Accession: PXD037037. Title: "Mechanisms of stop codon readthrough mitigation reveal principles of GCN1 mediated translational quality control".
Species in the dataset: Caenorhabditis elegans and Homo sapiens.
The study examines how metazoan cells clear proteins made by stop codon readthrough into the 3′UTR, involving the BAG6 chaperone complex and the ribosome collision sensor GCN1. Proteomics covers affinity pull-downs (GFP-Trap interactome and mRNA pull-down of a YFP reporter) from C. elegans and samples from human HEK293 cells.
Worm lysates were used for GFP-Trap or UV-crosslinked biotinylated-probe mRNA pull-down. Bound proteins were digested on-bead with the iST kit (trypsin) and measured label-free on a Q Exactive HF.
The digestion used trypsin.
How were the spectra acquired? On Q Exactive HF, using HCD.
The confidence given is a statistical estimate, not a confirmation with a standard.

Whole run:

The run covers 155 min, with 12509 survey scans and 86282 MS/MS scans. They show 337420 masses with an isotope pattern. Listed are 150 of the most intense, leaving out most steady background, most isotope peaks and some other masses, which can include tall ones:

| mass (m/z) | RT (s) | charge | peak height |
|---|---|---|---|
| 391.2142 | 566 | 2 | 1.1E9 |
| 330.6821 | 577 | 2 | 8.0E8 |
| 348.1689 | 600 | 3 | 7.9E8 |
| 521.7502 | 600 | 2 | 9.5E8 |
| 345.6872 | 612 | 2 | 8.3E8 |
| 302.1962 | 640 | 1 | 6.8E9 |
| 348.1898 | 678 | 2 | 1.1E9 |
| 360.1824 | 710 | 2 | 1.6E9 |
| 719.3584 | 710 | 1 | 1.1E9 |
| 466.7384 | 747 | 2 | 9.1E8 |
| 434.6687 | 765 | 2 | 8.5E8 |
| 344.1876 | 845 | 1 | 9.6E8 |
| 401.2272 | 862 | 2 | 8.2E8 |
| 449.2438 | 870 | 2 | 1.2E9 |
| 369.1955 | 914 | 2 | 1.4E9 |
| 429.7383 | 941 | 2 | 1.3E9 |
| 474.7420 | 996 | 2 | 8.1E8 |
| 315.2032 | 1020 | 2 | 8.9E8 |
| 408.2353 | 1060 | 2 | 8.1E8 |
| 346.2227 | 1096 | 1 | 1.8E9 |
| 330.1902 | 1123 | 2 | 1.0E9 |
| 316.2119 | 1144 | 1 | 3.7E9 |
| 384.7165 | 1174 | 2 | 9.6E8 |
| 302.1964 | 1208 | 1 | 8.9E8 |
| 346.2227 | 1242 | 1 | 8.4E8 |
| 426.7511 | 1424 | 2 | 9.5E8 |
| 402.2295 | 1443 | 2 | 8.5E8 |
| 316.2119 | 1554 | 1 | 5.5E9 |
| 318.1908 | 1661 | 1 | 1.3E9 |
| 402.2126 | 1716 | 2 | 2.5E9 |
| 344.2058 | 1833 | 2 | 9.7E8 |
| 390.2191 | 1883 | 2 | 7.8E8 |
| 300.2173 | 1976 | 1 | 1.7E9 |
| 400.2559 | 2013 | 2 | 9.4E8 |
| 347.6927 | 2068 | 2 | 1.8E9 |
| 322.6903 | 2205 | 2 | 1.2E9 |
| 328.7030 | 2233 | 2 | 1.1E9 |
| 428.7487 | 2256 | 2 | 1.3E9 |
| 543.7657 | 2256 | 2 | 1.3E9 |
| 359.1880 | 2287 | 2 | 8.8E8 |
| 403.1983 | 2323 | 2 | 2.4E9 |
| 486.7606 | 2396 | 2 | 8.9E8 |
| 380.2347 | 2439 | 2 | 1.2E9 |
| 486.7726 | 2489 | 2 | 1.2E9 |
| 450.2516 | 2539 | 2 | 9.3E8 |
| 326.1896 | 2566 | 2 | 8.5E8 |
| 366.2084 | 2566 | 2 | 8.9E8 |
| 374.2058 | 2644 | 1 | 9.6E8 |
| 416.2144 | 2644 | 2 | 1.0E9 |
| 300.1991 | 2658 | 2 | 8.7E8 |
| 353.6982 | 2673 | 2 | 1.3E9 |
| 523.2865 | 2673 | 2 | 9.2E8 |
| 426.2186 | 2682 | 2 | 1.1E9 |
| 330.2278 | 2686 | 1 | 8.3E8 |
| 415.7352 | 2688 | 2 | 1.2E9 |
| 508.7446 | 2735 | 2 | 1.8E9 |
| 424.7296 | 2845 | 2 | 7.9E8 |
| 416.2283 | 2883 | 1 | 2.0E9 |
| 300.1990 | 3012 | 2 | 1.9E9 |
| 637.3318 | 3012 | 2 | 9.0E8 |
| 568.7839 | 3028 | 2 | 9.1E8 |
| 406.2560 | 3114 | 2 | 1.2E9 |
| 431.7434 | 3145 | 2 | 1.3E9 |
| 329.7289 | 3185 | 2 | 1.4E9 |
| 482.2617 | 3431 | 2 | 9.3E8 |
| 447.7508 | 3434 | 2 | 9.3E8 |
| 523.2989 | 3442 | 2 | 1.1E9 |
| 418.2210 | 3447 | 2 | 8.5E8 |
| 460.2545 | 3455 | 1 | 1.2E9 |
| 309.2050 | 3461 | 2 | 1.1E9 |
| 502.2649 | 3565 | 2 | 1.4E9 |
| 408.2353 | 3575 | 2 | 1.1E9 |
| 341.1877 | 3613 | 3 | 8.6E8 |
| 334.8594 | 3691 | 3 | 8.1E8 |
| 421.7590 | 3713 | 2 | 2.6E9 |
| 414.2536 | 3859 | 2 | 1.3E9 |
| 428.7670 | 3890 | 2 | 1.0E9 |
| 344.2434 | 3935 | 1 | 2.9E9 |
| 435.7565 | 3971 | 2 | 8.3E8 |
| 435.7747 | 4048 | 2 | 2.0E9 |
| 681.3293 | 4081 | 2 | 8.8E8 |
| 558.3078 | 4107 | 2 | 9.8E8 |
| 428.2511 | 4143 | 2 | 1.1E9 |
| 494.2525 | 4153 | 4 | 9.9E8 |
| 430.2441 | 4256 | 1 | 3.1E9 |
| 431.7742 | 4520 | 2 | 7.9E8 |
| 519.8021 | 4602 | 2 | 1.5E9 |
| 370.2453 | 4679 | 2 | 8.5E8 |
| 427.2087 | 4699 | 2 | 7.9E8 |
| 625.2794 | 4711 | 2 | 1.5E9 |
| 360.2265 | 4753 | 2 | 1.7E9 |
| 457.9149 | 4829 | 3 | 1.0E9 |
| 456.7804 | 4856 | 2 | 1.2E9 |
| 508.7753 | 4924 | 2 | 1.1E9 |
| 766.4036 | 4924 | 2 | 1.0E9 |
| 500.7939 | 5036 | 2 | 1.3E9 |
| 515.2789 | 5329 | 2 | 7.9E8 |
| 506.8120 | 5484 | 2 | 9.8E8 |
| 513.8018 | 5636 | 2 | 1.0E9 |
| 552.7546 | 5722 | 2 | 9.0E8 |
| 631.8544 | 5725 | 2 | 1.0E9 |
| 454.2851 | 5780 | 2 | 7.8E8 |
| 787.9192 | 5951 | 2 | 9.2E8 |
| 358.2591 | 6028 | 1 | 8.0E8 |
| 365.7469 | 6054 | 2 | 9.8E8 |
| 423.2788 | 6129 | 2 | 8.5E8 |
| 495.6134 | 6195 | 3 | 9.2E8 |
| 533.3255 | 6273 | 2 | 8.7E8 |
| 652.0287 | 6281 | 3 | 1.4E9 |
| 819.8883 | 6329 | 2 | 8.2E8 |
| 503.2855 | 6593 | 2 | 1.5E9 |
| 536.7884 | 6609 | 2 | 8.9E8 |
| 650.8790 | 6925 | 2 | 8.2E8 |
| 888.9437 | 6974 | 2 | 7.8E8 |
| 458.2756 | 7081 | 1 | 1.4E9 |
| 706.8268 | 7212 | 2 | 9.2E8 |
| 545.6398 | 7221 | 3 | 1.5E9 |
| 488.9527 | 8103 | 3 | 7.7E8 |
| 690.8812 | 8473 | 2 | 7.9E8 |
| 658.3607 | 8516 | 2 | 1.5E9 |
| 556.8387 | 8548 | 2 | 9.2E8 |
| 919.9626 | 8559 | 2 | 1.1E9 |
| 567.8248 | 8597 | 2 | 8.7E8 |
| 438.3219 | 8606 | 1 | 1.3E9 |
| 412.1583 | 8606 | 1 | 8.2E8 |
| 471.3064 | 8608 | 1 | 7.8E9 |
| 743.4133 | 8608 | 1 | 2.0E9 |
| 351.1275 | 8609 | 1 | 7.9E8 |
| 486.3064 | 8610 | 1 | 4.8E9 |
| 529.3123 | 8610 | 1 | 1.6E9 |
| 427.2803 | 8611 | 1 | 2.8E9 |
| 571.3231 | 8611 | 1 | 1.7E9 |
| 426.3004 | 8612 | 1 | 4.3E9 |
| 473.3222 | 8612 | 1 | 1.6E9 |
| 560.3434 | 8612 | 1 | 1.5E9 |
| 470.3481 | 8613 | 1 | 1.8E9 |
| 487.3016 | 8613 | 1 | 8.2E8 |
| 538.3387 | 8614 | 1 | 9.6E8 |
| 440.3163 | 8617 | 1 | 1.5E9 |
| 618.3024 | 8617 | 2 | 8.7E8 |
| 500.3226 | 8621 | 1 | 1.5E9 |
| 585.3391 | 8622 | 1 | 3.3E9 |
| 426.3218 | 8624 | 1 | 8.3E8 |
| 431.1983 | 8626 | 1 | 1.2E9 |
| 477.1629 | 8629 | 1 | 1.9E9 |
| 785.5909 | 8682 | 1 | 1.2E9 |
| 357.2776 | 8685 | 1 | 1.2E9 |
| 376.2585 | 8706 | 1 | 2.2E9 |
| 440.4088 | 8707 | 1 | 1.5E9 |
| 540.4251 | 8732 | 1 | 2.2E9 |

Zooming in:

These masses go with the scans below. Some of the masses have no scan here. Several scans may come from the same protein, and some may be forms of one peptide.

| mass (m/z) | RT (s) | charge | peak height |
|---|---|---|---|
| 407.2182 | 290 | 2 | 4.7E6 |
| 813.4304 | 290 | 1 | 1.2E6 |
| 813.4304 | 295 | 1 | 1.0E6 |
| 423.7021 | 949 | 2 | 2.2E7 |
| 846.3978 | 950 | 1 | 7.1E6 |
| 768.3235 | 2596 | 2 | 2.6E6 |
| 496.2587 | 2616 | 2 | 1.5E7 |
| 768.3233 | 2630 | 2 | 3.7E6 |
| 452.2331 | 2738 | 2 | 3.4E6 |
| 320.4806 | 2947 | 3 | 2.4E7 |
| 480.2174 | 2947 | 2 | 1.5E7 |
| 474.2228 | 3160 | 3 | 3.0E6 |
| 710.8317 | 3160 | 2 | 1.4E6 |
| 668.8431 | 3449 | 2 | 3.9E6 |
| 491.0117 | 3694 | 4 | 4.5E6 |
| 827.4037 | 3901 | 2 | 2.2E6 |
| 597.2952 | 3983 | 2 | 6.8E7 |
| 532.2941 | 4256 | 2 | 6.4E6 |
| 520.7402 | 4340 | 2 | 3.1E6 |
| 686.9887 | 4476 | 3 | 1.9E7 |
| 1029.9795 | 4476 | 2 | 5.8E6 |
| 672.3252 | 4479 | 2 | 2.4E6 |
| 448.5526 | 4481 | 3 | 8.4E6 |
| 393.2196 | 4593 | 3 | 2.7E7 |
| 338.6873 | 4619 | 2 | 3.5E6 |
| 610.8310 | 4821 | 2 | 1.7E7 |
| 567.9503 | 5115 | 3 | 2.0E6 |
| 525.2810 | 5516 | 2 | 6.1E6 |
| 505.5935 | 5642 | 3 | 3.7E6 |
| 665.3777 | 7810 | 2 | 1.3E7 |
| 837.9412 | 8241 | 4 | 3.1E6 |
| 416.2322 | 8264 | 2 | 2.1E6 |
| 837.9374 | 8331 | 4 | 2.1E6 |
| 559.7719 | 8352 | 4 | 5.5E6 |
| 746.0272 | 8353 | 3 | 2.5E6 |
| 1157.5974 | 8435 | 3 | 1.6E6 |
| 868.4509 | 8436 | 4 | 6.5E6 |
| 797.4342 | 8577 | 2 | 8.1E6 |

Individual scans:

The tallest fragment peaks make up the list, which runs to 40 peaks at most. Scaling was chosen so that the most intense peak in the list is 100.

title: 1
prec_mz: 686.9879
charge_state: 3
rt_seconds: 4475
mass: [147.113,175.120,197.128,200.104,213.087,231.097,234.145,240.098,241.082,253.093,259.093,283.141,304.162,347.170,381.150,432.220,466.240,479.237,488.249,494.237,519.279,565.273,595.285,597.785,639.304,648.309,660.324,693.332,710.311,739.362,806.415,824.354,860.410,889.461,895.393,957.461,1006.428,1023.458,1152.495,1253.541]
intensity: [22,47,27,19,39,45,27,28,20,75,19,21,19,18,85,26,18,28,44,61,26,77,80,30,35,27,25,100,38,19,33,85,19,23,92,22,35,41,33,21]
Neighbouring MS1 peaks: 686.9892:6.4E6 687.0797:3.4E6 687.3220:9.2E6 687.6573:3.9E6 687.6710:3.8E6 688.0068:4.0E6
Top candidate: DHQIAQLTEQANDYQER
Reliability: 99%
Protein: DUF4476 domain-containing protein (CELE_R148.3, Q8ITY8)
Peak assignments: 175.120 (y1) | 304.162 (y2) | 432.220 (y3) | 595.285 (y4) | 710.311 (y5) | 824.354 (y6) | 895.393 (y7) | 1023.458 (y8) | 1152.495 (y9) | 1253.541 (y10) | 253.093 (b2) | 381.150 (b3) | 494.237 (b4) | 565.273 (b5) | 283.141 (b5^2) | 693.332 (b6) | 347.170 (b6^2) | 806.415 (b7) | 1006.428 (y8-NH3) | 889.461 (b8-H2O) | 466.240 (a4) | 200.104 (internal-AQ) | 213.087 (internal-TE-H2O) | 231.097 (internal-TE)

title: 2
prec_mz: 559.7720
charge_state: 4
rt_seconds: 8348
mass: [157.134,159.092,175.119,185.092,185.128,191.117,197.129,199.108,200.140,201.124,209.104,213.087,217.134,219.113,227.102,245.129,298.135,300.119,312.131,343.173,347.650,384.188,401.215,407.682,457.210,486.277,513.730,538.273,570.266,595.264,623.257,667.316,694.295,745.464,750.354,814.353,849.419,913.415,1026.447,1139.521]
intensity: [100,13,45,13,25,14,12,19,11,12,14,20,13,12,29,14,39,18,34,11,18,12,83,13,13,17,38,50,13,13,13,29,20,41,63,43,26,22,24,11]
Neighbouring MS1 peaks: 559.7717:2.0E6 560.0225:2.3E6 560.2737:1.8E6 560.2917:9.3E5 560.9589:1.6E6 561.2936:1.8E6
Top candidate: ALPDSWHAFANLVM[Oxidation]EHPER
Reliability: 90%
Protein: Golgi apparatus protein 1 homolog (F14E5.2, Q19459)
Peak assignments: 175.119 (y1) | 401.215 (y3) | 538.273 (y4) | 667.316 (y5) | 814.353 (y6) | 407.682 (y6^2) | 913.415 (y7) | 457.210 (y7^2) | 185.128 (b2) | 384.188 (y3-NH3) | 750.354 (y6-CH4SO) | 849.419 (y7-CH4SO) | 157.134 (a2) | 185.092 (internal-PD-CO) | 191.117 (internal-AF-CO) | 199.108 (internal-PE-CO) | 209.104 (internal-HA) | 213.087 (internal-PD) | 219.113 (internal-AF) | 227.102 (internal-PE) | 300.119 (internal-PDS) | 623.257 (internal-PDSWH) | 694.295 (internal-PDSWHA) | 159.092 (immonium W)

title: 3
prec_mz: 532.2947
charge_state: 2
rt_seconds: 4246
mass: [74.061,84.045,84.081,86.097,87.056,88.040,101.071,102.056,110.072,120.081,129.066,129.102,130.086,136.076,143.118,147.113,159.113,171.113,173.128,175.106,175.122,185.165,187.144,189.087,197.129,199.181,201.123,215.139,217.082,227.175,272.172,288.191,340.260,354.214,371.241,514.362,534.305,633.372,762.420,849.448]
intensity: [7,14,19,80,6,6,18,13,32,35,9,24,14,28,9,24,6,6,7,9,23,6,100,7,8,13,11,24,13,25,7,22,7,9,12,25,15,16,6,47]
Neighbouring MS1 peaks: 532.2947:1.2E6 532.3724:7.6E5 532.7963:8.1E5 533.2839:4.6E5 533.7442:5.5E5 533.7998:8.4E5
Top candidate: TLSEVYPVR
Reliability: 99%
Protein: Cleavage stimulation factor 50 kDa subunit (cpf-1, Q19864)
Peak assignments: 175.122 (y1) | 371.241 (y3) | 534.305 (y4) | 633.372 (y5) | 762.420 (y6) | 849.448 (y7) | 215.139 (b2) | 354.214 (y3-NH3) | 197.129 (b2-H2O) | 74.061 (a1) | 187.144 (a2) | 173.128 (internal-LS-CO) | 189.087 (internal-SE-CO) | 201.123 (internal-LS) | 217.082 (internal-SE) | 84.045 (immonium E-H2O) | 86.097 (immonium L/I) | 102.056 (immonium E) | 136.076 (immonium Y)

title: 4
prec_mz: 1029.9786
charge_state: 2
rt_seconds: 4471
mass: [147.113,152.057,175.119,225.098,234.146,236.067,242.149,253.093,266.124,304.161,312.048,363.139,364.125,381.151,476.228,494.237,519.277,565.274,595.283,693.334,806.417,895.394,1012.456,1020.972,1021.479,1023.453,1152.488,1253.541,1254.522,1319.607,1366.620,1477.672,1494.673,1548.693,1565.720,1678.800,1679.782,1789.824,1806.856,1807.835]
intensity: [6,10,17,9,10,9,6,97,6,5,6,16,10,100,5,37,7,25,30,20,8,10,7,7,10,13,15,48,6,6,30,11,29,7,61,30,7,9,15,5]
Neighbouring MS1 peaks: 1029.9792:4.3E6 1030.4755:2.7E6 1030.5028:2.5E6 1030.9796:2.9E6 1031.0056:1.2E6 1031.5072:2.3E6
The same neutral mass as scan 1, at another charge and at about the same time. Recurring here: that scan's b7, y1, y2, y4, y7, y8, y9 and y10.
Top candidate: DHQIAQLTEQANDYQER
Reliability: 99%
Protein: DUF4476 domain-containing protein (CELE_R148.3, Q8ITY8)
Peak assignments: 175.119 (y1) | 304.161 (y2) | 595.283 (y4) | 895.394 (y7) | 1023.453 (y8) | 1152.488 (y9) | 1253.541 (y10) | 1366.620 (y11) | 1494.673 (y12) | 1565.720 (y13) | 1678.800 (y14) | 1806.856 (y15) | 253.093 (b2) | 381.151 (b3) | 494.237 (b4) | 565.274 (b5) | 693.334 (b6) | 806.417 (b7) | 1477.672 (y12-NH3) | 1548.693 (y13-NH3) | 1789.824 (y15-NH3) | 363.139 (b3-H2O) | 364.125 (b3-NH3) | 476.228 (b4-H2O) | 225.098 (a2) | 1020.972 (precursor-H2O^2) | 242.149 (internal-QI) | 266.124 (internal-HQ) | 1021.479 (precursor-H2O^2 13C)

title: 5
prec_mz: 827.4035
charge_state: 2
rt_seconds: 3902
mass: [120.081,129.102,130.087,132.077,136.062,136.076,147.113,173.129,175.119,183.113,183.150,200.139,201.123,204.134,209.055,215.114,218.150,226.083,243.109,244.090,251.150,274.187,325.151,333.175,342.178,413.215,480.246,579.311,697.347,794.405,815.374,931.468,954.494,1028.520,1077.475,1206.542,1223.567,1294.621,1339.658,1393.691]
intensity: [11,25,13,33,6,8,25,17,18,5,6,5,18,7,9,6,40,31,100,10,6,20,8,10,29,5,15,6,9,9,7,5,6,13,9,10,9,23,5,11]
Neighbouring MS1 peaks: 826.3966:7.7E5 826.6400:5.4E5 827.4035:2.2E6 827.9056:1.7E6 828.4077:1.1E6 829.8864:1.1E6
Top candidate: NEAN[Deamidated]GAAAHVLTDDVR
Reliability: 45%
Alternatives: NEANGAAAHVLTDDVR via the M+1 peak - 10%
Deamidation and a 13C precursor both add about 1 Da.
Protein: DNA-directed RNA polymerase II subunit RPB1 (ama-1, P16356), if the peptide is right
Peak assignments (first sequence): 175.119 (y1) | 274.187 (y2) | 954.494 (y8) | 1339.658 (y13) | 244.090 (b2) | 697.347 (y14-NH3^2) | 226.083 (b2-H2O)

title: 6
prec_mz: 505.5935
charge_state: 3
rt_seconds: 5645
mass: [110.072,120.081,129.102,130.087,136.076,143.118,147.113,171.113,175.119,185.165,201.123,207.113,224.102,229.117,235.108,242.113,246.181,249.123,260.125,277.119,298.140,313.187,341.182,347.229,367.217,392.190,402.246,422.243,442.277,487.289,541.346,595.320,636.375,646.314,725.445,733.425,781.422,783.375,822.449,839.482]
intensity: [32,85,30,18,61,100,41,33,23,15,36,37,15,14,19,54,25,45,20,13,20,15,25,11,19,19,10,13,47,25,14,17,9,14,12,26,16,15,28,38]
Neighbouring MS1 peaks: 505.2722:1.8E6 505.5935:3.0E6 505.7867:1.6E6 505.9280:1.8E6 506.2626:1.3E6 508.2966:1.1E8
Top candidate: AYVLDGLHEDLNR
Reliability: 75%
Protein: Ubiquitin carboxyl-terminal hydrolase (usp-4, V6CJY2), if the peptide is right
Peak assignments: 175.119 (y1) | 402.246 (y3) | 646.314 (y5) | 783.375 (y6) | 392.190 (y6^2) | 235.108 (b2) | 207.113 (a2) | 110.072 (immonium H) | 136.076 (immonium Y)

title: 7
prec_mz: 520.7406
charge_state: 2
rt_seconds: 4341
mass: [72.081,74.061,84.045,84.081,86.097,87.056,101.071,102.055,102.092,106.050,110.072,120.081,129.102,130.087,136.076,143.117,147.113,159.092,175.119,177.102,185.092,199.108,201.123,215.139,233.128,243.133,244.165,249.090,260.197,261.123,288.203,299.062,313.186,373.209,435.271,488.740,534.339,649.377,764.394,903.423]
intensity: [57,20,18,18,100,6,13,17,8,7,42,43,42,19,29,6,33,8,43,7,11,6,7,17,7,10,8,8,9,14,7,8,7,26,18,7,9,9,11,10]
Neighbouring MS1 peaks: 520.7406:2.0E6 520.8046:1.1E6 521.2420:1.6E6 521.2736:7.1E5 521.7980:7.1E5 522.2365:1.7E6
Top candidate: M[Oxidation]EDDVFLR
Reliability: 99%
Protein: DNA-directed RNA polymerase II subunit RPB1 (ama-1, P16356)
Peak assignments: 175.119 (y1) | 288.203 (y2) | 435.271 (y3) | 534.339 (y4) | 764.394 (y6) | 249.090 (a2) | 488.740 (precursor-CH4SO^2) | 72.081 (immonium V) | 84.045 (immonium E-H2O) | 86.097 (immonium L/I) | 102.055 (immonium E) | 120.081 (immonium F)

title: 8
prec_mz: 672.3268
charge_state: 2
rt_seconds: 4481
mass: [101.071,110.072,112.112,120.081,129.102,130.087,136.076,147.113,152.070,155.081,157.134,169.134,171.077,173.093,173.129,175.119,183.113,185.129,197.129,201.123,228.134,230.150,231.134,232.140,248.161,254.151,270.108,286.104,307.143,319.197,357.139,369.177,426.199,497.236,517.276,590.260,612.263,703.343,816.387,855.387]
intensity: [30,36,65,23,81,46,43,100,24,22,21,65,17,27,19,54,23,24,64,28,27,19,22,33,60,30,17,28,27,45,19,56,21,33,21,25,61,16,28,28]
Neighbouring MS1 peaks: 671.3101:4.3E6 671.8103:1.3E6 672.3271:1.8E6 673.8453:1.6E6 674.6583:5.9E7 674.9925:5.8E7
Top candidate: LNFEHLGPEC[Carbamidomethyl]K
Reliability: 99%
Protein: Golgi apparatus protein 1 homolog (F14E5.2, Q19459)
Peak assignments: 147.113 (y1) | 307.143 (y2) | 590.260 (y5) | 703.343 (y6) | 228.134 (b2) | 129.102 (y1-H2O) | 130.087 (y1-NH3) | 110.072 (immonium H) | 120.081 (immonium F)

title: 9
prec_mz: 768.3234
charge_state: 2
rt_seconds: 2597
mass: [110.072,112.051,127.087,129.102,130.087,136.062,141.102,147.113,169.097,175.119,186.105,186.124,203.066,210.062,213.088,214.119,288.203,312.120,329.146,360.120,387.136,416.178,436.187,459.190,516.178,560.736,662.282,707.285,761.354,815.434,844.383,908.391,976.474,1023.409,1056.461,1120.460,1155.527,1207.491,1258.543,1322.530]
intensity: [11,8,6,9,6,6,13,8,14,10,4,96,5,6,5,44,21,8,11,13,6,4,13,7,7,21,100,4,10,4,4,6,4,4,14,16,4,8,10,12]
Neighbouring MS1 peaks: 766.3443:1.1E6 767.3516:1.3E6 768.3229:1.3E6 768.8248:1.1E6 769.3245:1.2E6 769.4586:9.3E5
Top candidate: NVDSPDM[Oxidation]VPEC[Carbamidomethyl]EK
Reliability: 99%
Protein: Golgi apparatus protein 1 homolog (F14E5.2, Q19459)
Peak assignments: 147.113 (y1) | 436.187 (y3) | 662.282 (y5) | 761.354 (y6) | 908.391 (y7) | 1023.409 (y8) | 1120.460 (y9) | 560.736 (y9^2) | 1207.491 (y10) | 1322.530 (y11) | 214.119 (b2) | 329.146 (b3) | 416.178 (b4) | 129.102 (y1-H2O) | 130.087 (y1-NH3) | 844.383 (y7-CH4SO) | 1056.461 (y9-CH4SO) | 312.120 (b3-NH3) | 186.124 (a2) | 203.066 (internal-DS) | 213.088 (internal-PD) | 360.120 (internal-PDM[Oxidation]) | 387.136 (internal-PEC[Carbamidomethyl]) | 459.190 (internal-PDM[Oxidation]V) | 516.178 (internal-PEC[Carbamidomethyl]E)

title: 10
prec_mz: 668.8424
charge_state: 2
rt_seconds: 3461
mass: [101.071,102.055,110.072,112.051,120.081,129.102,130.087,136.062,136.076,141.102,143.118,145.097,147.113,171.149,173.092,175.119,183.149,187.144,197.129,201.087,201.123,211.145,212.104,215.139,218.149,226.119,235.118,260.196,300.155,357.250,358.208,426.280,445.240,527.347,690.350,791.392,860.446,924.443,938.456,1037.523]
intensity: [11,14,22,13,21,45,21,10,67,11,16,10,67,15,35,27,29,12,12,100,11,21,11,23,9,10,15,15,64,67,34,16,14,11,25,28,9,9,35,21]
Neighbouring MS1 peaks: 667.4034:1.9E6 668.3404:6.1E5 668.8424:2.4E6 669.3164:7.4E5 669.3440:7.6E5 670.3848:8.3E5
Top candidate: AEVVFTGTSSPNK
Reliability: 99%
Protein: Gastrulation defective protein 1 (gad-1, O16519)
Peak assignments: 147.113 (y1) | 358.208 (y3) | 445.240 (y4) | 791.392 (y8) | 938.456 (y9) | 1037.523 (y10) | 201.087 (b2) | 300.155 (b3) | 129.102 (y1-H2O) | 130.087 (y1-NH3) | 173.092 (a2) | 212.104 (internal-PN) | 102.055 (immonium E) | 120.081 (immonium F)

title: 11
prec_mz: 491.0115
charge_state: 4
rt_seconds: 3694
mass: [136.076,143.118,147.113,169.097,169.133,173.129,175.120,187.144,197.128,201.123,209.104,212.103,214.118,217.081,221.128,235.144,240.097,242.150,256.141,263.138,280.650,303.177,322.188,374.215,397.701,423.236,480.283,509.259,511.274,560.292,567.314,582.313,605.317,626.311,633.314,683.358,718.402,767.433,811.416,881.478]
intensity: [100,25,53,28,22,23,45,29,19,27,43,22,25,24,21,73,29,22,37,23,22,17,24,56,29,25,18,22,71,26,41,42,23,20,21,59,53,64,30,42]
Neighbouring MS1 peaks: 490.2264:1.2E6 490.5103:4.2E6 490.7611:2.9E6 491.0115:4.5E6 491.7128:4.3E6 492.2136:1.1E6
Top candidate: QQLAHLQSELQTAHAQR via the M+2 peak
Reliability: 90%
Protein: DUF4476 domain-containing protein (CELE_R148.3, Q8ITY8)
Peak assignments: 175.120 (y1) | 303.177 (y2) | 374.215 (y3) | 511.274 (y4) | 256.141 (y4^2) | 582.313 (y5) | 683.358 (y6) | 811.416 (y7) | 397.701 (y7-NH3^2) | 626.311 (y11-NH3^2) | 240.097 (b2-NH3) | 423.236 (b4-H2O) | 560.292 (b5-H2O) | 280.650 (b5-H2O^2) | 509.259 (b9-H2O^2) | 322.188 (internal-LAH)

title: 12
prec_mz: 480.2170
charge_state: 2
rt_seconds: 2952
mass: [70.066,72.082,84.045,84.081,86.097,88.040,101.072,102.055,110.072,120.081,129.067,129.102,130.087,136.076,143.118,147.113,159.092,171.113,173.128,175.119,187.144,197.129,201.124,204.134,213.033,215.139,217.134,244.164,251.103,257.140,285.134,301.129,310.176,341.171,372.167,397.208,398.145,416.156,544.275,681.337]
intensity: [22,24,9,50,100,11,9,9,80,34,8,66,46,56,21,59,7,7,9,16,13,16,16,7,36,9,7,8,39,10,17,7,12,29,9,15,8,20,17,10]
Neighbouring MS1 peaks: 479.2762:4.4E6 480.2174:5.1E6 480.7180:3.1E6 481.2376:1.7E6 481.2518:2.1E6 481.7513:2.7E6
Top candidate: DYHFSYK
Reliability: 99%
Protein: Golgi apparatus protein 1 homolog (F14E5.2, Q19459)
Peak assignments: 147.113 (y1) | 310.176 (y2) | 397.208 (y3) | 544.275 (y4) | 681.337 (y5) | 341.171 (y5^2) | 416.156 (b3) | 129.102 (y1-H2O) | 130.087 (y1-NH3) | 398.145 (b3-H2O) | 88.040 (a1) | 251.103 (a2) | 257.140 (internal-HF-CO) | 285.134 (internal-HF) | 301.129 (internal-YH) | 372.167 (internal-HFS) | 84.081 (immonium K-NH3) | 110.072 (immonium H) | 120.081 (immonium F) | 136.076 (immonium Y)

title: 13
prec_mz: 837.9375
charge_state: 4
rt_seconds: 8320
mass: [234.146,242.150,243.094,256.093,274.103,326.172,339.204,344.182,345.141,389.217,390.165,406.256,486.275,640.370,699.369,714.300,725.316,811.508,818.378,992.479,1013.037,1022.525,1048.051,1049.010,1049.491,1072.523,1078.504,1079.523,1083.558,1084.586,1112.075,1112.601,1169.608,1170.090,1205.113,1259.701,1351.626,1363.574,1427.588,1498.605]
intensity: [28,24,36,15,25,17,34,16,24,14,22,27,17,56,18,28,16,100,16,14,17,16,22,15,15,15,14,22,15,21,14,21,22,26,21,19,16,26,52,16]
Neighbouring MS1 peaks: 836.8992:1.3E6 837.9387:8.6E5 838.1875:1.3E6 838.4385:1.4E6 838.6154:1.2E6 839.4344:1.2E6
Top candidate: ITEIQNLQAN[Deamidated]GAAAQRPEQPNYEPELLALR
Reliability: 40%
Protein: DUF4476 domain-containing protein (CELE_R148.3, Q8ITY8), if the peptide is right
Peak assignments: 811.508 (y7) | 406.256 (y7^2) | 1048.051 (y18^2) | 1083.558 (y19^2) | 1112.075 (y20^2) | 1169.608 (y21^2) | 344.182 (b3) | 699.369 (b6) | 1205.113 (b22^2) | 326.172 (b3-H2O) | 390.165 (internal-YEP)

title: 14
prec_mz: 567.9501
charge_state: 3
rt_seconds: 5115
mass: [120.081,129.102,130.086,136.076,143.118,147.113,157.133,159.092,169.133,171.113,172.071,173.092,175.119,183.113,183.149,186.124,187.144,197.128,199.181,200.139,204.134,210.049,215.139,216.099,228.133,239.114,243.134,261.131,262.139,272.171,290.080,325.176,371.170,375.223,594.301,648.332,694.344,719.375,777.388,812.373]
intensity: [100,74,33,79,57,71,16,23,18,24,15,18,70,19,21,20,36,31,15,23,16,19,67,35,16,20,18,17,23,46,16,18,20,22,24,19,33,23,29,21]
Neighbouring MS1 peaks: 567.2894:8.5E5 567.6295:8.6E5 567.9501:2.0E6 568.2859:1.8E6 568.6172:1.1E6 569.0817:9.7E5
Top candidate: VAHTQGM[Oxidation]ALEC[Carbamidomethyl]ILDK
Reliability: 99%
Protein: Golgi apparatus protein 1 homolog (F14E5.2, Q19459)
Peak assignments: 147.113 (y1) | 262.139 (y2) | 375.223 (y3) | 648.332 (y5) | 777.388 (y6) | 171.113 (b2) | 594.301 (b6) | 371.170 (b7^2) | 812.373 (b8) | 129.102 (y1-H2O) | 130.086 (y1-NH3) | 143.118 (a2)

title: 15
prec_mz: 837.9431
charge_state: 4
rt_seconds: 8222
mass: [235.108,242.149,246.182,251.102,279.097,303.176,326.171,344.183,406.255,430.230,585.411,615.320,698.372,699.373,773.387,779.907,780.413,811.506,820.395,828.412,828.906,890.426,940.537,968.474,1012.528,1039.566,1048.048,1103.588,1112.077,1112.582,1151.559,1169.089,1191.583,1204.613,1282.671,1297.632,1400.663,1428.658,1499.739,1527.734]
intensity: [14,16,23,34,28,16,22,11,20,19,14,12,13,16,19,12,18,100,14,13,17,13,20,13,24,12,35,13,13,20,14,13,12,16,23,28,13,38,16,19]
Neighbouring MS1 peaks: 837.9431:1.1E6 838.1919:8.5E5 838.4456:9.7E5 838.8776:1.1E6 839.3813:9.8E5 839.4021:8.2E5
Top candidate: ITEIQNLQANGAAAQRPEQPNYEPELLALR via the M+1 peak
Reliability: 90%
Protein: DUF4476 domain-containing protein (CELE_R148.3, Q8ITY8)
Peak assignments: 585.411 (y5) | 811.506 (y7) | 406.255 (y7^2) | 940.537 (y8) | 1103.588 (y9) | 1012.528 (y17^2) | 1048.048 (y18^2) | 1112.077 (y20^2) | 1169.089 (y21^2) | 344.183 (b3) | 699.373 (b6) | 1204.613 (b22^2) | 326.171 (b3-H2O) | 1112.582 (y20^2 13C)

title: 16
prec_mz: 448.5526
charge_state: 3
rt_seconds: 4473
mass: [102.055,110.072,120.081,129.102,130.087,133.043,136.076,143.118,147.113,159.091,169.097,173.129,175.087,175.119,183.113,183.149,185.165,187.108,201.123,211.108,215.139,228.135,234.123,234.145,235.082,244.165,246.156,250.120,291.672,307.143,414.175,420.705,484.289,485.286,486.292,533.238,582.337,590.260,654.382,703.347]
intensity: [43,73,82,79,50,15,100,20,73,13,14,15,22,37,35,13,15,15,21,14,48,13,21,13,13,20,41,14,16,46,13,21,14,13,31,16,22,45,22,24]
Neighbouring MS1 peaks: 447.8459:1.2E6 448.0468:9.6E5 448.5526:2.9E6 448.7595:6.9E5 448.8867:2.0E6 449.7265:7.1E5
Same neutral mass as scan 8, in a different charge state and at about the same time. Recurring here: scan 8's b2, y1, y2, y5 and y6.
Top candidate: LNFEHLGPEC[Carbamidomethyl]K
Reliability: 99%
Protein: Golgi apparatus protein 1 homolog (F14E5.2, Q19459)
Peak assignments: 147.113 (y1) | 307.143 (y2) | 533.238 (y4) | 590.260 (y5) | 703.347 (y6) | 420.705 (y7^2) | 228.135 (b2) | 129.102 (y1-H2O) | 130.087 (y1-NH3) | 211.108 (b2-NH3) | 414.175 (internal-FEH) | 102.055 (immonium E) | 110.072 (immonium H) | 120.081 (immonium F) | 133.043 (immonium C(cam))

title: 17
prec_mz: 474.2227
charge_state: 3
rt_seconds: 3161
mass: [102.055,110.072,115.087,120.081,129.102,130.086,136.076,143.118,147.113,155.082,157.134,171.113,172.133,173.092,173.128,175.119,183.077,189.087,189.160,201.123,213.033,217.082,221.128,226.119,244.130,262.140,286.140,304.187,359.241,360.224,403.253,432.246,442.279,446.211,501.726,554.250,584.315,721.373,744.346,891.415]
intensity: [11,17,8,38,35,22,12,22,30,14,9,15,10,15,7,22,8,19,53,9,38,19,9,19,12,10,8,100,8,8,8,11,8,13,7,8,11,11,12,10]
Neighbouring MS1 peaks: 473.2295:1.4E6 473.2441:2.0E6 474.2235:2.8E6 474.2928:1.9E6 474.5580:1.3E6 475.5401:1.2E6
Top candidate: EALSEFC[Carbamidomethyl]SHNVK
Reliability: 99%
Protein: Golgi apparatus protein 1 homolog (F14E5.2, Q19459)
Peak assignments: 147.113 (y1) | 360.224 (y3) | 584.315 (y5) | 744.346 (y6) | 891.415 (y7) | 446.211 (y7^2) | 554.250 (y9^2) | 129.102 (y1-H2O) | 130.086 (y1-NH3) | 501.726 (y8-H2O^2) | 183.077 (b2-H2O) | 102.055 (a1) | 173.092 (a2) | 110.072 (immonium H) | 120.081 (immonium F)

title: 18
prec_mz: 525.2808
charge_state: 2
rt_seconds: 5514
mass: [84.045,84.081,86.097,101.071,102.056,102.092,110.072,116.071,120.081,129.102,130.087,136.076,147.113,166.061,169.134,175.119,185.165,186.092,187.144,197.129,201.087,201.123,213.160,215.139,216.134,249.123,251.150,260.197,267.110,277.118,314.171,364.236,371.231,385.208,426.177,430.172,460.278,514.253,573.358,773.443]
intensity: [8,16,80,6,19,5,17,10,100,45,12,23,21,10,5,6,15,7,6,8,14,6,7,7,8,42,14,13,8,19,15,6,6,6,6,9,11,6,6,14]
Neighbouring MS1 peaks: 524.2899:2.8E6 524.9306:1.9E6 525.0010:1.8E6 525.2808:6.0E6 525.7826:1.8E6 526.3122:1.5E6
Top candidate: FEAEIAELK
Reliability: 99%
Protein: DUF4476 domain-containing protein (CELE_R148.3, Q8ITY8)
Peak assignments: 147.113 (y1) | 260.197 (y2) | 460.278 (y4) | 573.358 (y5) | 773.443 (y7) | 277.118 (b2) | 129.102 (y1-H2O) | 130.087 (y1-NH3) | 371.231 (y3-H2O) | 249.123 (a2) | 201.087 (internal-EA) | 314.171 (internal-AEI) | 385.208 (internal-AEIA) | 84.045 (immonium E-H2O) | 84.081 (immonium K-NH3) | 86.097 (immonium L/I) | 102.056 (immonium E) | 120.081 (immonium F)

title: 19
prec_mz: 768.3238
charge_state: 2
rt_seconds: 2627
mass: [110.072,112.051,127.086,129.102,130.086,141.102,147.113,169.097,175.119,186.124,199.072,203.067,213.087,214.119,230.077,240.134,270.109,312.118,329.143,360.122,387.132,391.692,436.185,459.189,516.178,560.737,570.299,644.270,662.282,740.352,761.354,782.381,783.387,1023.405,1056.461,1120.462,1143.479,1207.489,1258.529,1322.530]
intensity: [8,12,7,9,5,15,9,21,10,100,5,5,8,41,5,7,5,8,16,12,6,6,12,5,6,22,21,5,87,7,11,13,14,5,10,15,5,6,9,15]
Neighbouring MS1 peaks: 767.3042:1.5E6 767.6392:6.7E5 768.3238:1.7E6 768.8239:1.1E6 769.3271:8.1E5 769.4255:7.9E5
Same precursor as scan 9. The peaks in common include scan 9's y3, y5, y6, y8, y9, y9^2, y10 and y11.
Top candidate: NVDSPDM[Oxidation]VPEC[Carbamidomethyl]EK
Reliability: 99%
Protein: Golgi apparatus protein 1 homolog (F14E5.2, Q19459)
Peak assignments: 147.113 (y1) | 436.185 (y3) | 662.282 (y5) | 761.354 (y6) | 1023.405 (y8) | 1120.462 (y9) | 560.737 (y9^2) | 1207.489 (y10) | 1322.530 (y11) | 214.119 (b2) | 329.143 (b3) | 129.102 (y1-H2O) | 130.086 (y1-NH3) | 644.270 (y5-H2O) | 1056.461 (y9-CH4SO) | 1258.529 (y11-CH4SO) | 312.118 (b3-NH3) | 186.124 (a2) | 203.067 (internal-DS) | 213.087 (internal-PD) | 360.122 (internal-PDM[Oxidation]) | 387.132 (internal-PEC[Carbamidomethyl]) | 459.189 (internal-PDM[Oxidation]V) | 516.178 (internal-PEC[Carbamidomethyl]E)

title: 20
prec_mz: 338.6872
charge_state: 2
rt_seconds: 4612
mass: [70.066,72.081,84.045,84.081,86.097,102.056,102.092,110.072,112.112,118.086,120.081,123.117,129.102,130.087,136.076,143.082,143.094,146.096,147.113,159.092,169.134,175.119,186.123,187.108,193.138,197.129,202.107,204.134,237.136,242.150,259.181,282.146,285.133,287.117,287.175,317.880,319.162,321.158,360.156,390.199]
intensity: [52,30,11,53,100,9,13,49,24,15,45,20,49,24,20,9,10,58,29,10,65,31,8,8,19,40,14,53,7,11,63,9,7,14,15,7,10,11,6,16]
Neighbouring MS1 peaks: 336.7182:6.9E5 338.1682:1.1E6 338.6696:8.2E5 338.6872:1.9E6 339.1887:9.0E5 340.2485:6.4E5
Top candidate: KGTADGK
Reliability: 50%
Alternatives: KASAGDK - 15%; TKGAN[Deamidated]GK - 10%
The fragments do not clearly separate these candidates.
Peak assignments (first sequence): 147.113 (y1) | 204.134 (y2) | 319.162 (y3) | 390.199 (y4) | 186.123 (b2) | 287.175 (b3) | 129.102 (y1-H2O) | 130.087 (y1-NH3) | 187.108 (y2-NH3) | 84.081 (immonium K-NH3)

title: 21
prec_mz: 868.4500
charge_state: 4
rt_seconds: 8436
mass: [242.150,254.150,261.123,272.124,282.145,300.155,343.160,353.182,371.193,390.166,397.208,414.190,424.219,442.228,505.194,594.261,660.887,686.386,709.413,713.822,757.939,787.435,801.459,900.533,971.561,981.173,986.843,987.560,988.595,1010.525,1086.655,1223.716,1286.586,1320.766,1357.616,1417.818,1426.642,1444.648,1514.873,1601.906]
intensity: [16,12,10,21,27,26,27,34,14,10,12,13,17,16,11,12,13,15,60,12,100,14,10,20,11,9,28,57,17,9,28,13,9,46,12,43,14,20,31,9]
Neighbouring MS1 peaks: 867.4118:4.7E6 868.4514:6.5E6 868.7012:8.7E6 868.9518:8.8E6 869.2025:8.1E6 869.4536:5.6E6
Top candidate: EAVAAAPYEDAQAHQFVASPPPHVSSGLIELIR
Reliability: 90%
Protein: DUF4476 domain-containing protein (CELE_R148.3, Q8ITY8)
Peak assignments: 1086.655 (y10) | 1223.716 (y11) | 1320.766 (y12) | 660.887 (y12^2) | 1417.818 (y13) | 709.413 (y13^2) | 1514.873 (y14) | 757.939 (y14^2) | 1601.906 (y15) | 801.459 (y15^2) | 986.843 (y27^3) | 1010.525 (y28^3) | 300.155 (b3) | 371.193 (b4) | 442.228 (b5) | 282.145 (b3-H2O) | 353.182 (b4-H2O) | 424.219 (b5-H2O) | 242.150 (internal-AVA) | 261.123 (internal-PY) | 390.166 (internal-PYE) | 505.194 (internal-PYED)

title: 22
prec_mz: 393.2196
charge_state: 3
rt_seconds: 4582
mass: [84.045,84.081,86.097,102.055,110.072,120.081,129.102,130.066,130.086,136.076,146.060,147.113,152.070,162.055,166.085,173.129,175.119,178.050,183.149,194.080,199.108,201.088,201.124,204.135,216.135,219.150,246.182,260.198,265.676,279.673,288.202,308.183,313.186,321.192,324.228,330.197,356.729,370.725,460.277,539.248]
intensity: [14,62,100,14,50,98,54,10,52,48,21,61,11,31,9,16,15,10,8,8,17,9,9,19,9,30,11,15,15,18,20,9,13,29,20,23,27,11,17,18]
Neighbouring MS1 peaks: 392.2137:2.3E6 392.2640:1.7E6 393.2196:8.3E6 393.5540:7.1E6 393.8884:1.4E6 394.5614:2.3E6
Against scan 18, the neutral mass is about 128.09 Da heavier. Recurring here: that scan's y1, y2 and y4.
Top candidate: KFEAEIAELK
Reliability: 90%
Protein: DUF4476 domain-containing protein (CELE_R148.3, Q8ITY8)
Peak assignments: 147.113 (y1) | 260.198 (y2) | 460.277 (y4) | 129.102 (y1-H2O) | 130.086 (y1-NH3) | 84.045 (immonium E-H2O) | 84.081 (immonium K-NH3) | 86.097 (immonium L/I) | 102.055 (immonium E) | 120.081 (immonium F)

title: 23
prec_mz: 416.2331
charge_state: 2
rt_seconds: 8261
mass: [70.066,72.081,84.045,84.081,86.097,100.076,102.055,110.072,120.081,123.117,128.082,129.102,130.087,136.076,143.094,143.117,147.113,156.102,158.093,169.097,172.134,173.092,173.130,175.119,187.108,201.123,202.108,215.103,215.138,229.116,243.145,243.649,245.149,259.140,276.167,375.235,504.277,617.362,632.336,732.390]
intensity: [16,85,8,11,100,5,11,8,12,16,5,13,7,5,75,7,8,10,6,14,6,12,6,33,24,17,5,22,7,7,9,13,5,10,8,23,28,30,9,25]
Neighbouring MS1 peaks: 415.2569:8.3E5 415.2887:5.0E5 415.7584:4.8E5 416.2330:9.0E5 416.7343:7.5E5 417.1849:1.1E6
Top candidate: VDLEISR
Reliability: 85%
Protein: Cadherin domain-containing protein (cdh-1, Q5F4W0)
Peak assignments: 175.119 (y1) | 375.235 (y3) | 504.277 (y4) | 617.362 (y5) | 732.390 (y6) | 215.103 (b2) | 158.093 (y1-NH3) | 187.108 (a2) | 173.130 (internal-IS-CO) | 201.123 (internal-IS) | 229.116 (internal-DL) | 72.081 (immonium V) | 84.045 (immonium E-H2O) | 86.097 (immonium L/I) | 102.055 (immonium E)

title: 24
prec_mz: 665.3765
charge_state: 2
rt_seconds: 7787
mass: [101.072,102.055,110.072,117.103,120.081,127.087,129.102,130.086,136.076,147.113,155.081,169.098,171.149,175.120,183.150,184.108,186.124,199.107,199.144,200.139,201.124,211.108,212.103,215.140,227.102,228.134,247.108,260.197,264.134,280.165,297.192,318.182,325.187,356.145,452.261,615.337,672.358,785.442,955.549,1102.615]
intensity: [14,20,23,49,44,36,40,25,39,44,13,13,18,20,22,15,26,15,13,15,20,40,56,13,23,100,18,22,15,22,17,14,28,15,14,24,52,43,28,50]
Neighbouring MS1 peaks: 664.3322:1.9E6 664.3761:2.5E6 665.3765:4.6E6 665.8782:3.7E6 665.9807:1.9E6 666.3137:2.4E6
Top candidate: VQFGILGPEEIK
Reliability: 99%
Protein: DNA-directed RNA polymerase II subunit RPB1 (ama-1, P16356)
Peak assignments: 147.113 (y1) | 260.197 (y2) | 615.337 (y5) | 672.358 (y6) | 785.442 (y7) | 955.549 (y9) | 1102.615 (y10) | 228.134 (b2) | 129.102 (y1-H2O) | 130.086 (y1-NH3) | 211.108 (b2-NH3) | 200.139 (a2) | 127.087 (internal-GP-CO) | 155.081 (internal-GP) | 199.107 (internal-PE-CO) | 227.102 (internal-PE) | 318.182 (internal-FGI) | 356.145 (internal-PEE) | 101.072 (immonium Q) | 102.055 (immonium E) | 120.081 (immonium F)

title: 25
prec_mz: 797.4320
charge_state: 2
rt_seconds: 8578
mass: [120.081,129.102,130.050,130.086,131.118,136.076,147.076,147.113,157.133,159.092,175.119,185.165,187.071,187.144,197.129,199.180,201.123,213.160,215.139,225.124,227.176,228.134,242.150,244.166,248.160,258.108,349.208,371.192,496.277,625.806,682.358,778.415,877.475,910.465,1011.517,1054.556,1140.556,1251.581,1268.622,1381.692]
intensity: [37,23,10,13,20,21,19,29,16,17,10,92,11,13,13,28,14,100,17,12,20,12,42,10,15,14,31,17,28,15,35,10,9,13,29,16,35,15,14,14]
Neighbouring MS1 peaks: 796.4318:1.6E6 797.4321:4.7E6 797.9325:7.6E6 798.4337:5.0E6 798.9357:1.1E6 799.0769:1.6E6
Top candidate: VLLQETLDWFTTK
Reliability: 99%
Protein: Ubiquitin carboxyl-terminal hydrolase (usp-4, V6CJY2)
Peak assignments: 147.113 (y1) | 248.160 (y2) | 349.208 (y3) | 496.277 (y4) | 682.358 (y5) | 910.465 (y7) | 1011.517 (y8) | 1140.556 (y9) | 1268.622 (y10) | 1381.692 (y11) | 213.160 (b2) | 129.102 (y1-H2O) | 130.086 (y1-NH3) | 1251.581 (y10-NH3) | 625.806 (y10-H2O^2) | 185.165 (a2) | 187.144 (internal-TL-CO) | 197.129 (internal-TL-H2O) | 199.180 (internal-LL-CO) | 215.139 (internal-TL) | 227.176 (internal-LL) | 242.150 (internal-LQ) | 258.108 (internal-QE) | 371.192 (internal-LQE) | 120.081 (immonium F) | 159.092 (immonium W)

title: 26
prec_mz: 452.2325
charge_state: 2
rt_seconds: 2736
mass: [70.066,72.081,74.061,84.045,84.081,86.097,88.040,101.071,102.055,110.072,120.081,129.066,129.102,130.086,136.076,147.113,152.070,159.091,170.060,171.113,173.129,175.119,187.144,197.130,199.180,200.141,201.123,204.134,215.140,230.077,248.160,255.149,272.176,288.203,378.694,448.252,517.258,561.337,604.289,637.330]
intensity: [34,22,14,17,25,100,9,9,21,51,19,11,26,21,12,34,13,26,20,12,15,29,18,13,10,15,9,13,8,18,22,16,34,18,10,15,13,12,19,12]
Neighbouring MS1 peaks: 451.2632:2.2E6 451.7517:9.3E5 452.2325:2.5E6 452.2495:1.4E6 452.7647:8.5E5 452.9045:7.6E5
Top candidate: WISPGDTK
Reliability: 98%
Protein: DNA-directed RNA polymerase II subunit RPB1 (ama-1, P16356)
Peak assignments: 147.113 (y1) | 248.160 (y2) | 517.258 (y5) | 604.289 (y6) | 129.102 (y1-H2O) | 130.086 (y1-NH3) | 272.176 (a2) | 70.066 (immonium P) | 74.061 (immonium T) | 84.081 (immonium K-NH3) | 86.097 (immonium L/I) | 88.040 (immonium D) | 159.091 (immonium W)

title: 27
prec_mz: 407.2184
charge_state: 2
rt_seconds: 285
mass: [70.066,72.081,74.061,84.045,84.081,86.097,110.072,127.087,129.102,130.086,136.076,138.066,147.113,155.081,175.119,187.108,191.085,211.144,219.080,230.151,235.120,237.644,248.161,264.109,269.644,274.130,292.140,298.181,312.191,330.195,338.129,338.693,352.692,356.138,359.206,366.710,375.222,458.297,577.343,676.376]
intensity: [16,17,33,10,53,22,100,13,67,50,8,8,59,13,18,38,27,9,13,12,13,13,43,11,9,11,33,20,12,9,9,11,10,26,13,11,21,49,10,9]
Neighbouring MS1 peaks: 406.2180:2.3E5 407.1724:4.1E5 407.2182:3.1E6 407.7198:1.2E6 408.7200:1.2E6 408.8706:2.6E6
Top candidate: M[Oxidation]AHPLTK
Reliability: 99%
Protein: Golgi apparatus protein 1 homolog (F14E5.2, Q19459)
Peak assignments: 147.113 (y1) | 248.161 (y2) | 458.297 (y4) | 298.181 (y5^2) | 219.080 (b2) | 356.138 (b3) | 129.102 (y1-H2O) | 130.086 (y1-NH3) | 230.151 (y2-H2O) | 577.343 (y5-H2O) | 155.081 (b2-CH4SO) | 292.140 (b3-CH4SO) | 338.129 (b3-H2O) | 191.085 (a2) | 375.222 (precursor-CH4SO^2) | 211.144 (internal-PL) | 235.120 (internal-HP) | 312.191 (internal-PLT) | 70.066 (immonium P) | 74.061 (immonium T) | 84.081 (immonium K-NH3) | 86.097 (immonium L/I) | 110.072 (immonium H)

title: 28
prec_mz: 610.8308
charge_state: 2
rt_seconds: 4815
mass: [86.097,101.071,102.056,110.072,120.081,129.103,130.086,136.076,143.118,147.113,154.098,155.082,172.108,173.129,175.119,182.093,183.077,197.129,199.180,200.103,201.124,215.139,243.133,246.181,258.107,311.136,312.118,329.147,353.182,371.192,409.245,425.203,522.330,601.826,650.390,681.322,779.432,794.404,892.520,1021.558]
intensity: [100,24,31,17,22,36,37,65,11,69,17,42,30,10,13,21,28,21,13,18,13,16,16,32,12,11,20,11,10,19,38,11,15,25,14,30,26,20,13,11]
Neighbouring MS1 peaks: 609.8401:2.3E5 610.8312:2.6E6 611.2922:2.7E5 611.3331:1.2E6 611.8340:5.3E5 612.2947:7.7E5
Top candidate: QAELEQIYVK
Reliability: 99%
Protein: DUF4476 domain-containing protein (CELE_R148.3, Q8ITY8)
Peak assignments: 147.113 (y1) | 246.181 (y2) | 409.245 (y3) | 522.330 (y4) | 650.390 (y5) | 779.432 (y6) | 892.520 (y7) | 1021.558 (y8) | 200.103 (b2) | 329.147 (b3) | 129.103 (y1-H2O) | 130.086 (y1-NH3) | 182.093 (b2-H2O) | 183.077 (b2-NH3) | 311.136 (b3-H2O) | 312.118 (b3-NH3) | 425.203 (b4-NH3) | 681.322 (b6-H2O) | 794.404 (b7-H2O) | 101.071 (a1) | 172.108 (a2) | 601.826 (precursor-H2O^2) | 215.139 (internal-EL-CO) | 243.133 (internal-EL) | 258.107 (internal-EQ) | 353.182 (internal-LEQ-H2O) | 371.192 (internal-LEQ) | 86.097 (immonium L/I) | 102.056 (immonium E) | 136.076 (immonium Y)

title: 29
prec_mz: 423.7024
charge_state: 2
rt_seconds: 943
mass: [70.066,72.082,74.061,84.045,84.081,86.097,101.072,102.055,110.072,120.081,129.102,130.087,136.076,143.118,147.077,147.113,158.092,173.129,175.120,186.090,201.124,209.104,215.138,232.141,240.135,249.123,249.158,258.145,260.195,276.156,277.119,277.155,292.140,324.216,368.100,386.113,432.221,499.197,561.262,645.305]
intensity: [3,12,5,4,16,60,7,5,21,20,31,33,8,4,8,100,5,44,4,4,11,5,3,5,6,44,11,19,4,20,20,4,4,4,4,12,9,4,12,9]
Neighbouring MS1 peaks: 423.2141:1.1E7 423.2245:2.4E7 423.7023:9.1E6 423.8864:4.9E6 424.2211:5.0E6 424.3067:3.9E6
Top candidate: GDIEAEGR
Reliability: 95%
Protein: Golgi apparatus protein 1 homolog (F14E5.2, Q19459)
Peak assignments: 175.120 (y1) | 232.141 (y2) | 432.221 (y4) | 561.262 (y5) | 158.092 (y1-NH3) | 258.145 (a3) | 84.045 (immonium E-H2O) | 86.097 (immonium L/I) | 102.055 (immonium E)

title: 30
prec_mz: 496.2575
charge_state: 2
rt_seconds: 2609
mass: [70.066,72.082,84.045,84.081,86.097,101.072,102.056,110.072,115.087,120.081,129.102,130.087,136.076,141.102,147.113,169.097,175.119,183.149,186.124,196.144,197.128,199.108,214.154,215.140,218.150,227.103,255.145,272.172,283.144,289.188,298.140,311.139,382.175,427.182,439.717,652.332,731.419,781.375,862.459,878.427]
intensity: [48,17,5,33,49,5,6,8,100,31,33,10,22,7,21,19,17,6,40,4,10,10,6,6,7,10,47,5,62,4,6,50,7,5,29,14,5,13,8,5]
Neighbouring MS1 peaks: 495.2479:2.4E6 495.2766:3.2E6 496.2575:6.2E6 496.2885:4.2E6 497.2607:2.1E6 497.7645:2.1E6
Top candidate: LPEAEYAAK
Reliability: 99%
Protein: Ubiquitin carboxyl-terminal hydrolase (usp-4, V6CJY2)
Peak assignments: 147.113 (y1) | 218.150 (y2) | 289.188 (y3) | 652.332 (y6) | 781.375 (y7) | 878.427 (y8) | 439.717 (y8^2) | 129.102 (y1-H2O) | 130.087 (y1-NH3) | 183.149 (a2) | 298.140 (internal-PEA) | 427.182 (internal-PEAE) | 70.066 (immonium P) | 84.045 (immonium E-H2O) | 84.081 (immonium K-NH3) | 86.097 (immonium L/I) | 102.056 (immonium E) | 136.076 (immonium Y)

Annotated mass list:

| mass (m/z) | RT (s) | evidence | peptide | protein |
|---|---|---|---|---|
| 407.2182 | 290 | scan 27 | M[Oxidation]AHPLTK | F14E5.2 |
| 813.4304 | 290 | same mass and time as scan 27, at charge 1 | M[Oxidation]AHPLTK | F14E5.2 |
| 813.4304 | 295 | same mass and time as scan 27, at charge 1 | M[Oxidation]AHPLTK | F14E5.2 |
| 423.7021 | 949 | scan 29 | GDIEAEGR | F14E5.2 |
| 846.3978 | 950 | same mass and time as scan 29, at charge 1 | GDIEAEGR | F14E5.2 |
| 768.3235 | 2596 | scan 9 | NVDSPDM[Oxidation]VPEC[Carbamidomethyl]EK | F14E5.2 |
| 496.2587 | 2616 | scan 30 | LPEAEYAAK | usp-4 |
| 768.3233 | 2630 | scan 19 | NVDSPDM[Oxidation]VPEC[Carbamidomethyl]EK | F14E5.2 |
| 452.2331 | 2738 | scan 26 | WISPGDTK | ama-1 |
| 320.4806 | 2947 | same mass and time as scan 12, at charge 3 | DYHFSYK | F14E5.2 |
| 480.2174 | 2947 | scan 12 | DYHFSYK | F14E5.2 |
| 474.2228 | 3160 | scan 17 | EALSEFC[Carbamidomethyl]SHNVK | F14E5.2 |
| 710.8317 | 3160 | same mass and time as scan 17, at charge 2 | EALSEFC[Carbamidomethyl]SHNVK | F14E5.2 |
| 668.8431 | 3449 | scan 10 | AEVVFTGTSSPNK | gad-1 |
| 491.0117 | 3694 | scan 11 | QQLAHLQSELQTAHAQR via the M+2 peak | DUF4476 domain-containing protein (Q8ITY8) |
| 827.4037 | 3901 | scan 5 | NEAN[Deamidated]GAAAHVLTDDVR (only a guess) | ama-1, if the peptide is right |
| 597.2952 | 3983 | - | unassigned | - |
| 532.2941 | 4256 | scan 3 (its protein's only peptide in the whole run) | TLSEVYPVR | cpf-1 (rests on one peptide) |
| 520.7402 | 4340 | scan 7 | M[Oxidation]EDDVFLR | ama-1 |
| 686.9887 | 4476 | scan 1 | DHQIAQLTEQANDYQER | DUF4476 domain-containing protein (Q8ITY8) |
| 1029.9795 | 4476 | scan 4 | DHQIAQLTEQANDYQER | DUF4476 domain-containing protein (Q8ITY8) |
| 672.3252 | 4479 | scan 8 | LNFEHLGPEC[Carbamidomethyl]K | F14E5.2 |
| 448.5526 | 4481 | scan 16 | LNFEHLGPEC[Carbamidomethyl]K | F14E5.2 |
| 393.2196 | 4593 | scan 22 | KFEAEIAELK | DUF4476 domain-containing protein (Q8ITY8) |
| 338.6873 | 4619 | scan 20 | KGTADGK (uncertain) | - |
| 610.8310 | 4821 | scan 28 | QAELEQIYVK | DUF4476 domain-containing protein (Q8ITY8) |
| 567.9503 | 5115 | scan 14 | VAHTQGM[Oxidation]ALEC[Carbamidomethyl]ILDK | F14E5.2 |
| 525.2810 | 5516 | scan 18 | FEAEIAELK | DUF4476 domain-containing protein (Q8ITY8) |
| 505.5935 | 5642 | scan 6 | AYVLDGLHEDLNR (uncertain) | usp-4, if the peptide is right |
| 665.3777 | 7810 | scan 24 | VQFGILGPEEIK | ama-1 |
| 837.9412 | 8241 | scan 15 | ITEIQNLQANGAAAQRPEQPNYEPELLALR via the M+1 peak | DUF4476 domain-containing protein (Q8ITY8) |
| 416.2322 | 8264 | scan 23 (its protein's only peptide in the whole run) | VDLEISR | cdh-1 (rests on one peptide) |
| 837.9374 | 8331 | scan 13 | ITEIQNLQAN[Deamidated]GAAAQRPEQPNYEPELLALR (only a guess) | DUF4476 domain-containing protein (Q8ITY8), if the peptide is right |
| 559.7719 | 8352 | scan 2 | ALPDSWHAFANLVM[Oxidation]EHPER | F14E5.2 |
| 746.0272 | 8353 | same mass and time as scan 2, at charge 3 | ALPDSWHAFANLVM[Oxidation]EHPER | F14E5.2 |
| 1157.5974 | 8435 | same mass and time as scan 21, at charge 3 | EAVAAAPYEDAQAHQFVASPPPHVSSGLIELIR | DUF4476 domain-containing protein (Q8ITY8) |
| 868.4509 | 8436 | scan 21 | EAVAAAPYEDAQAHQFVASPPPHVSSGLIELIR | DUF4476 domain-containing protein (Q8ITY8) |
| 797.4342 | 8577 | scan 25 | VLLQETLDWFTTK | usp-4 |

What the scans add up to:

- Scans 1, 4, 11, 15, 18, 21, 22 and 28: 7 peptides of DUF4476 domain-containing protein (CELE_R148.3, Q8ITY8). These scans cover residues 465-497, 564-610, 628-644, 684-693 and 788-797 of its 1130 residues. Scan 13 may belong here too.
- Scans 2, 8, 9, 12, 14, 16, 17, 19, 27 and 29: 8 peptides of Golgi apparatus protein 1 homolog (F14E5.2, Q19459). These scans cover residues 188-202, 298-304, 391-398, 472-484, 583-594, 695-701, 805-815 and 1096-1114 of its 1149 residues.
- Scans 7, 24 and 26: 3 peptides of DNA-directed RNA polymerase II subunit RPB1 (ama-1, P16356). These scans cover residues 18-29, 614-621 and 1271-1278 of its 1856 residues. Scan 5 may belong here too.
- Scans 25 and 30: 2 peptides of Ubiquitin carboxyl-terminal hydrolase (usp-4, V6CJY2). These scans cover residues 480-488 and 778-790 of its 980 residues. Scan 6 may belong here too.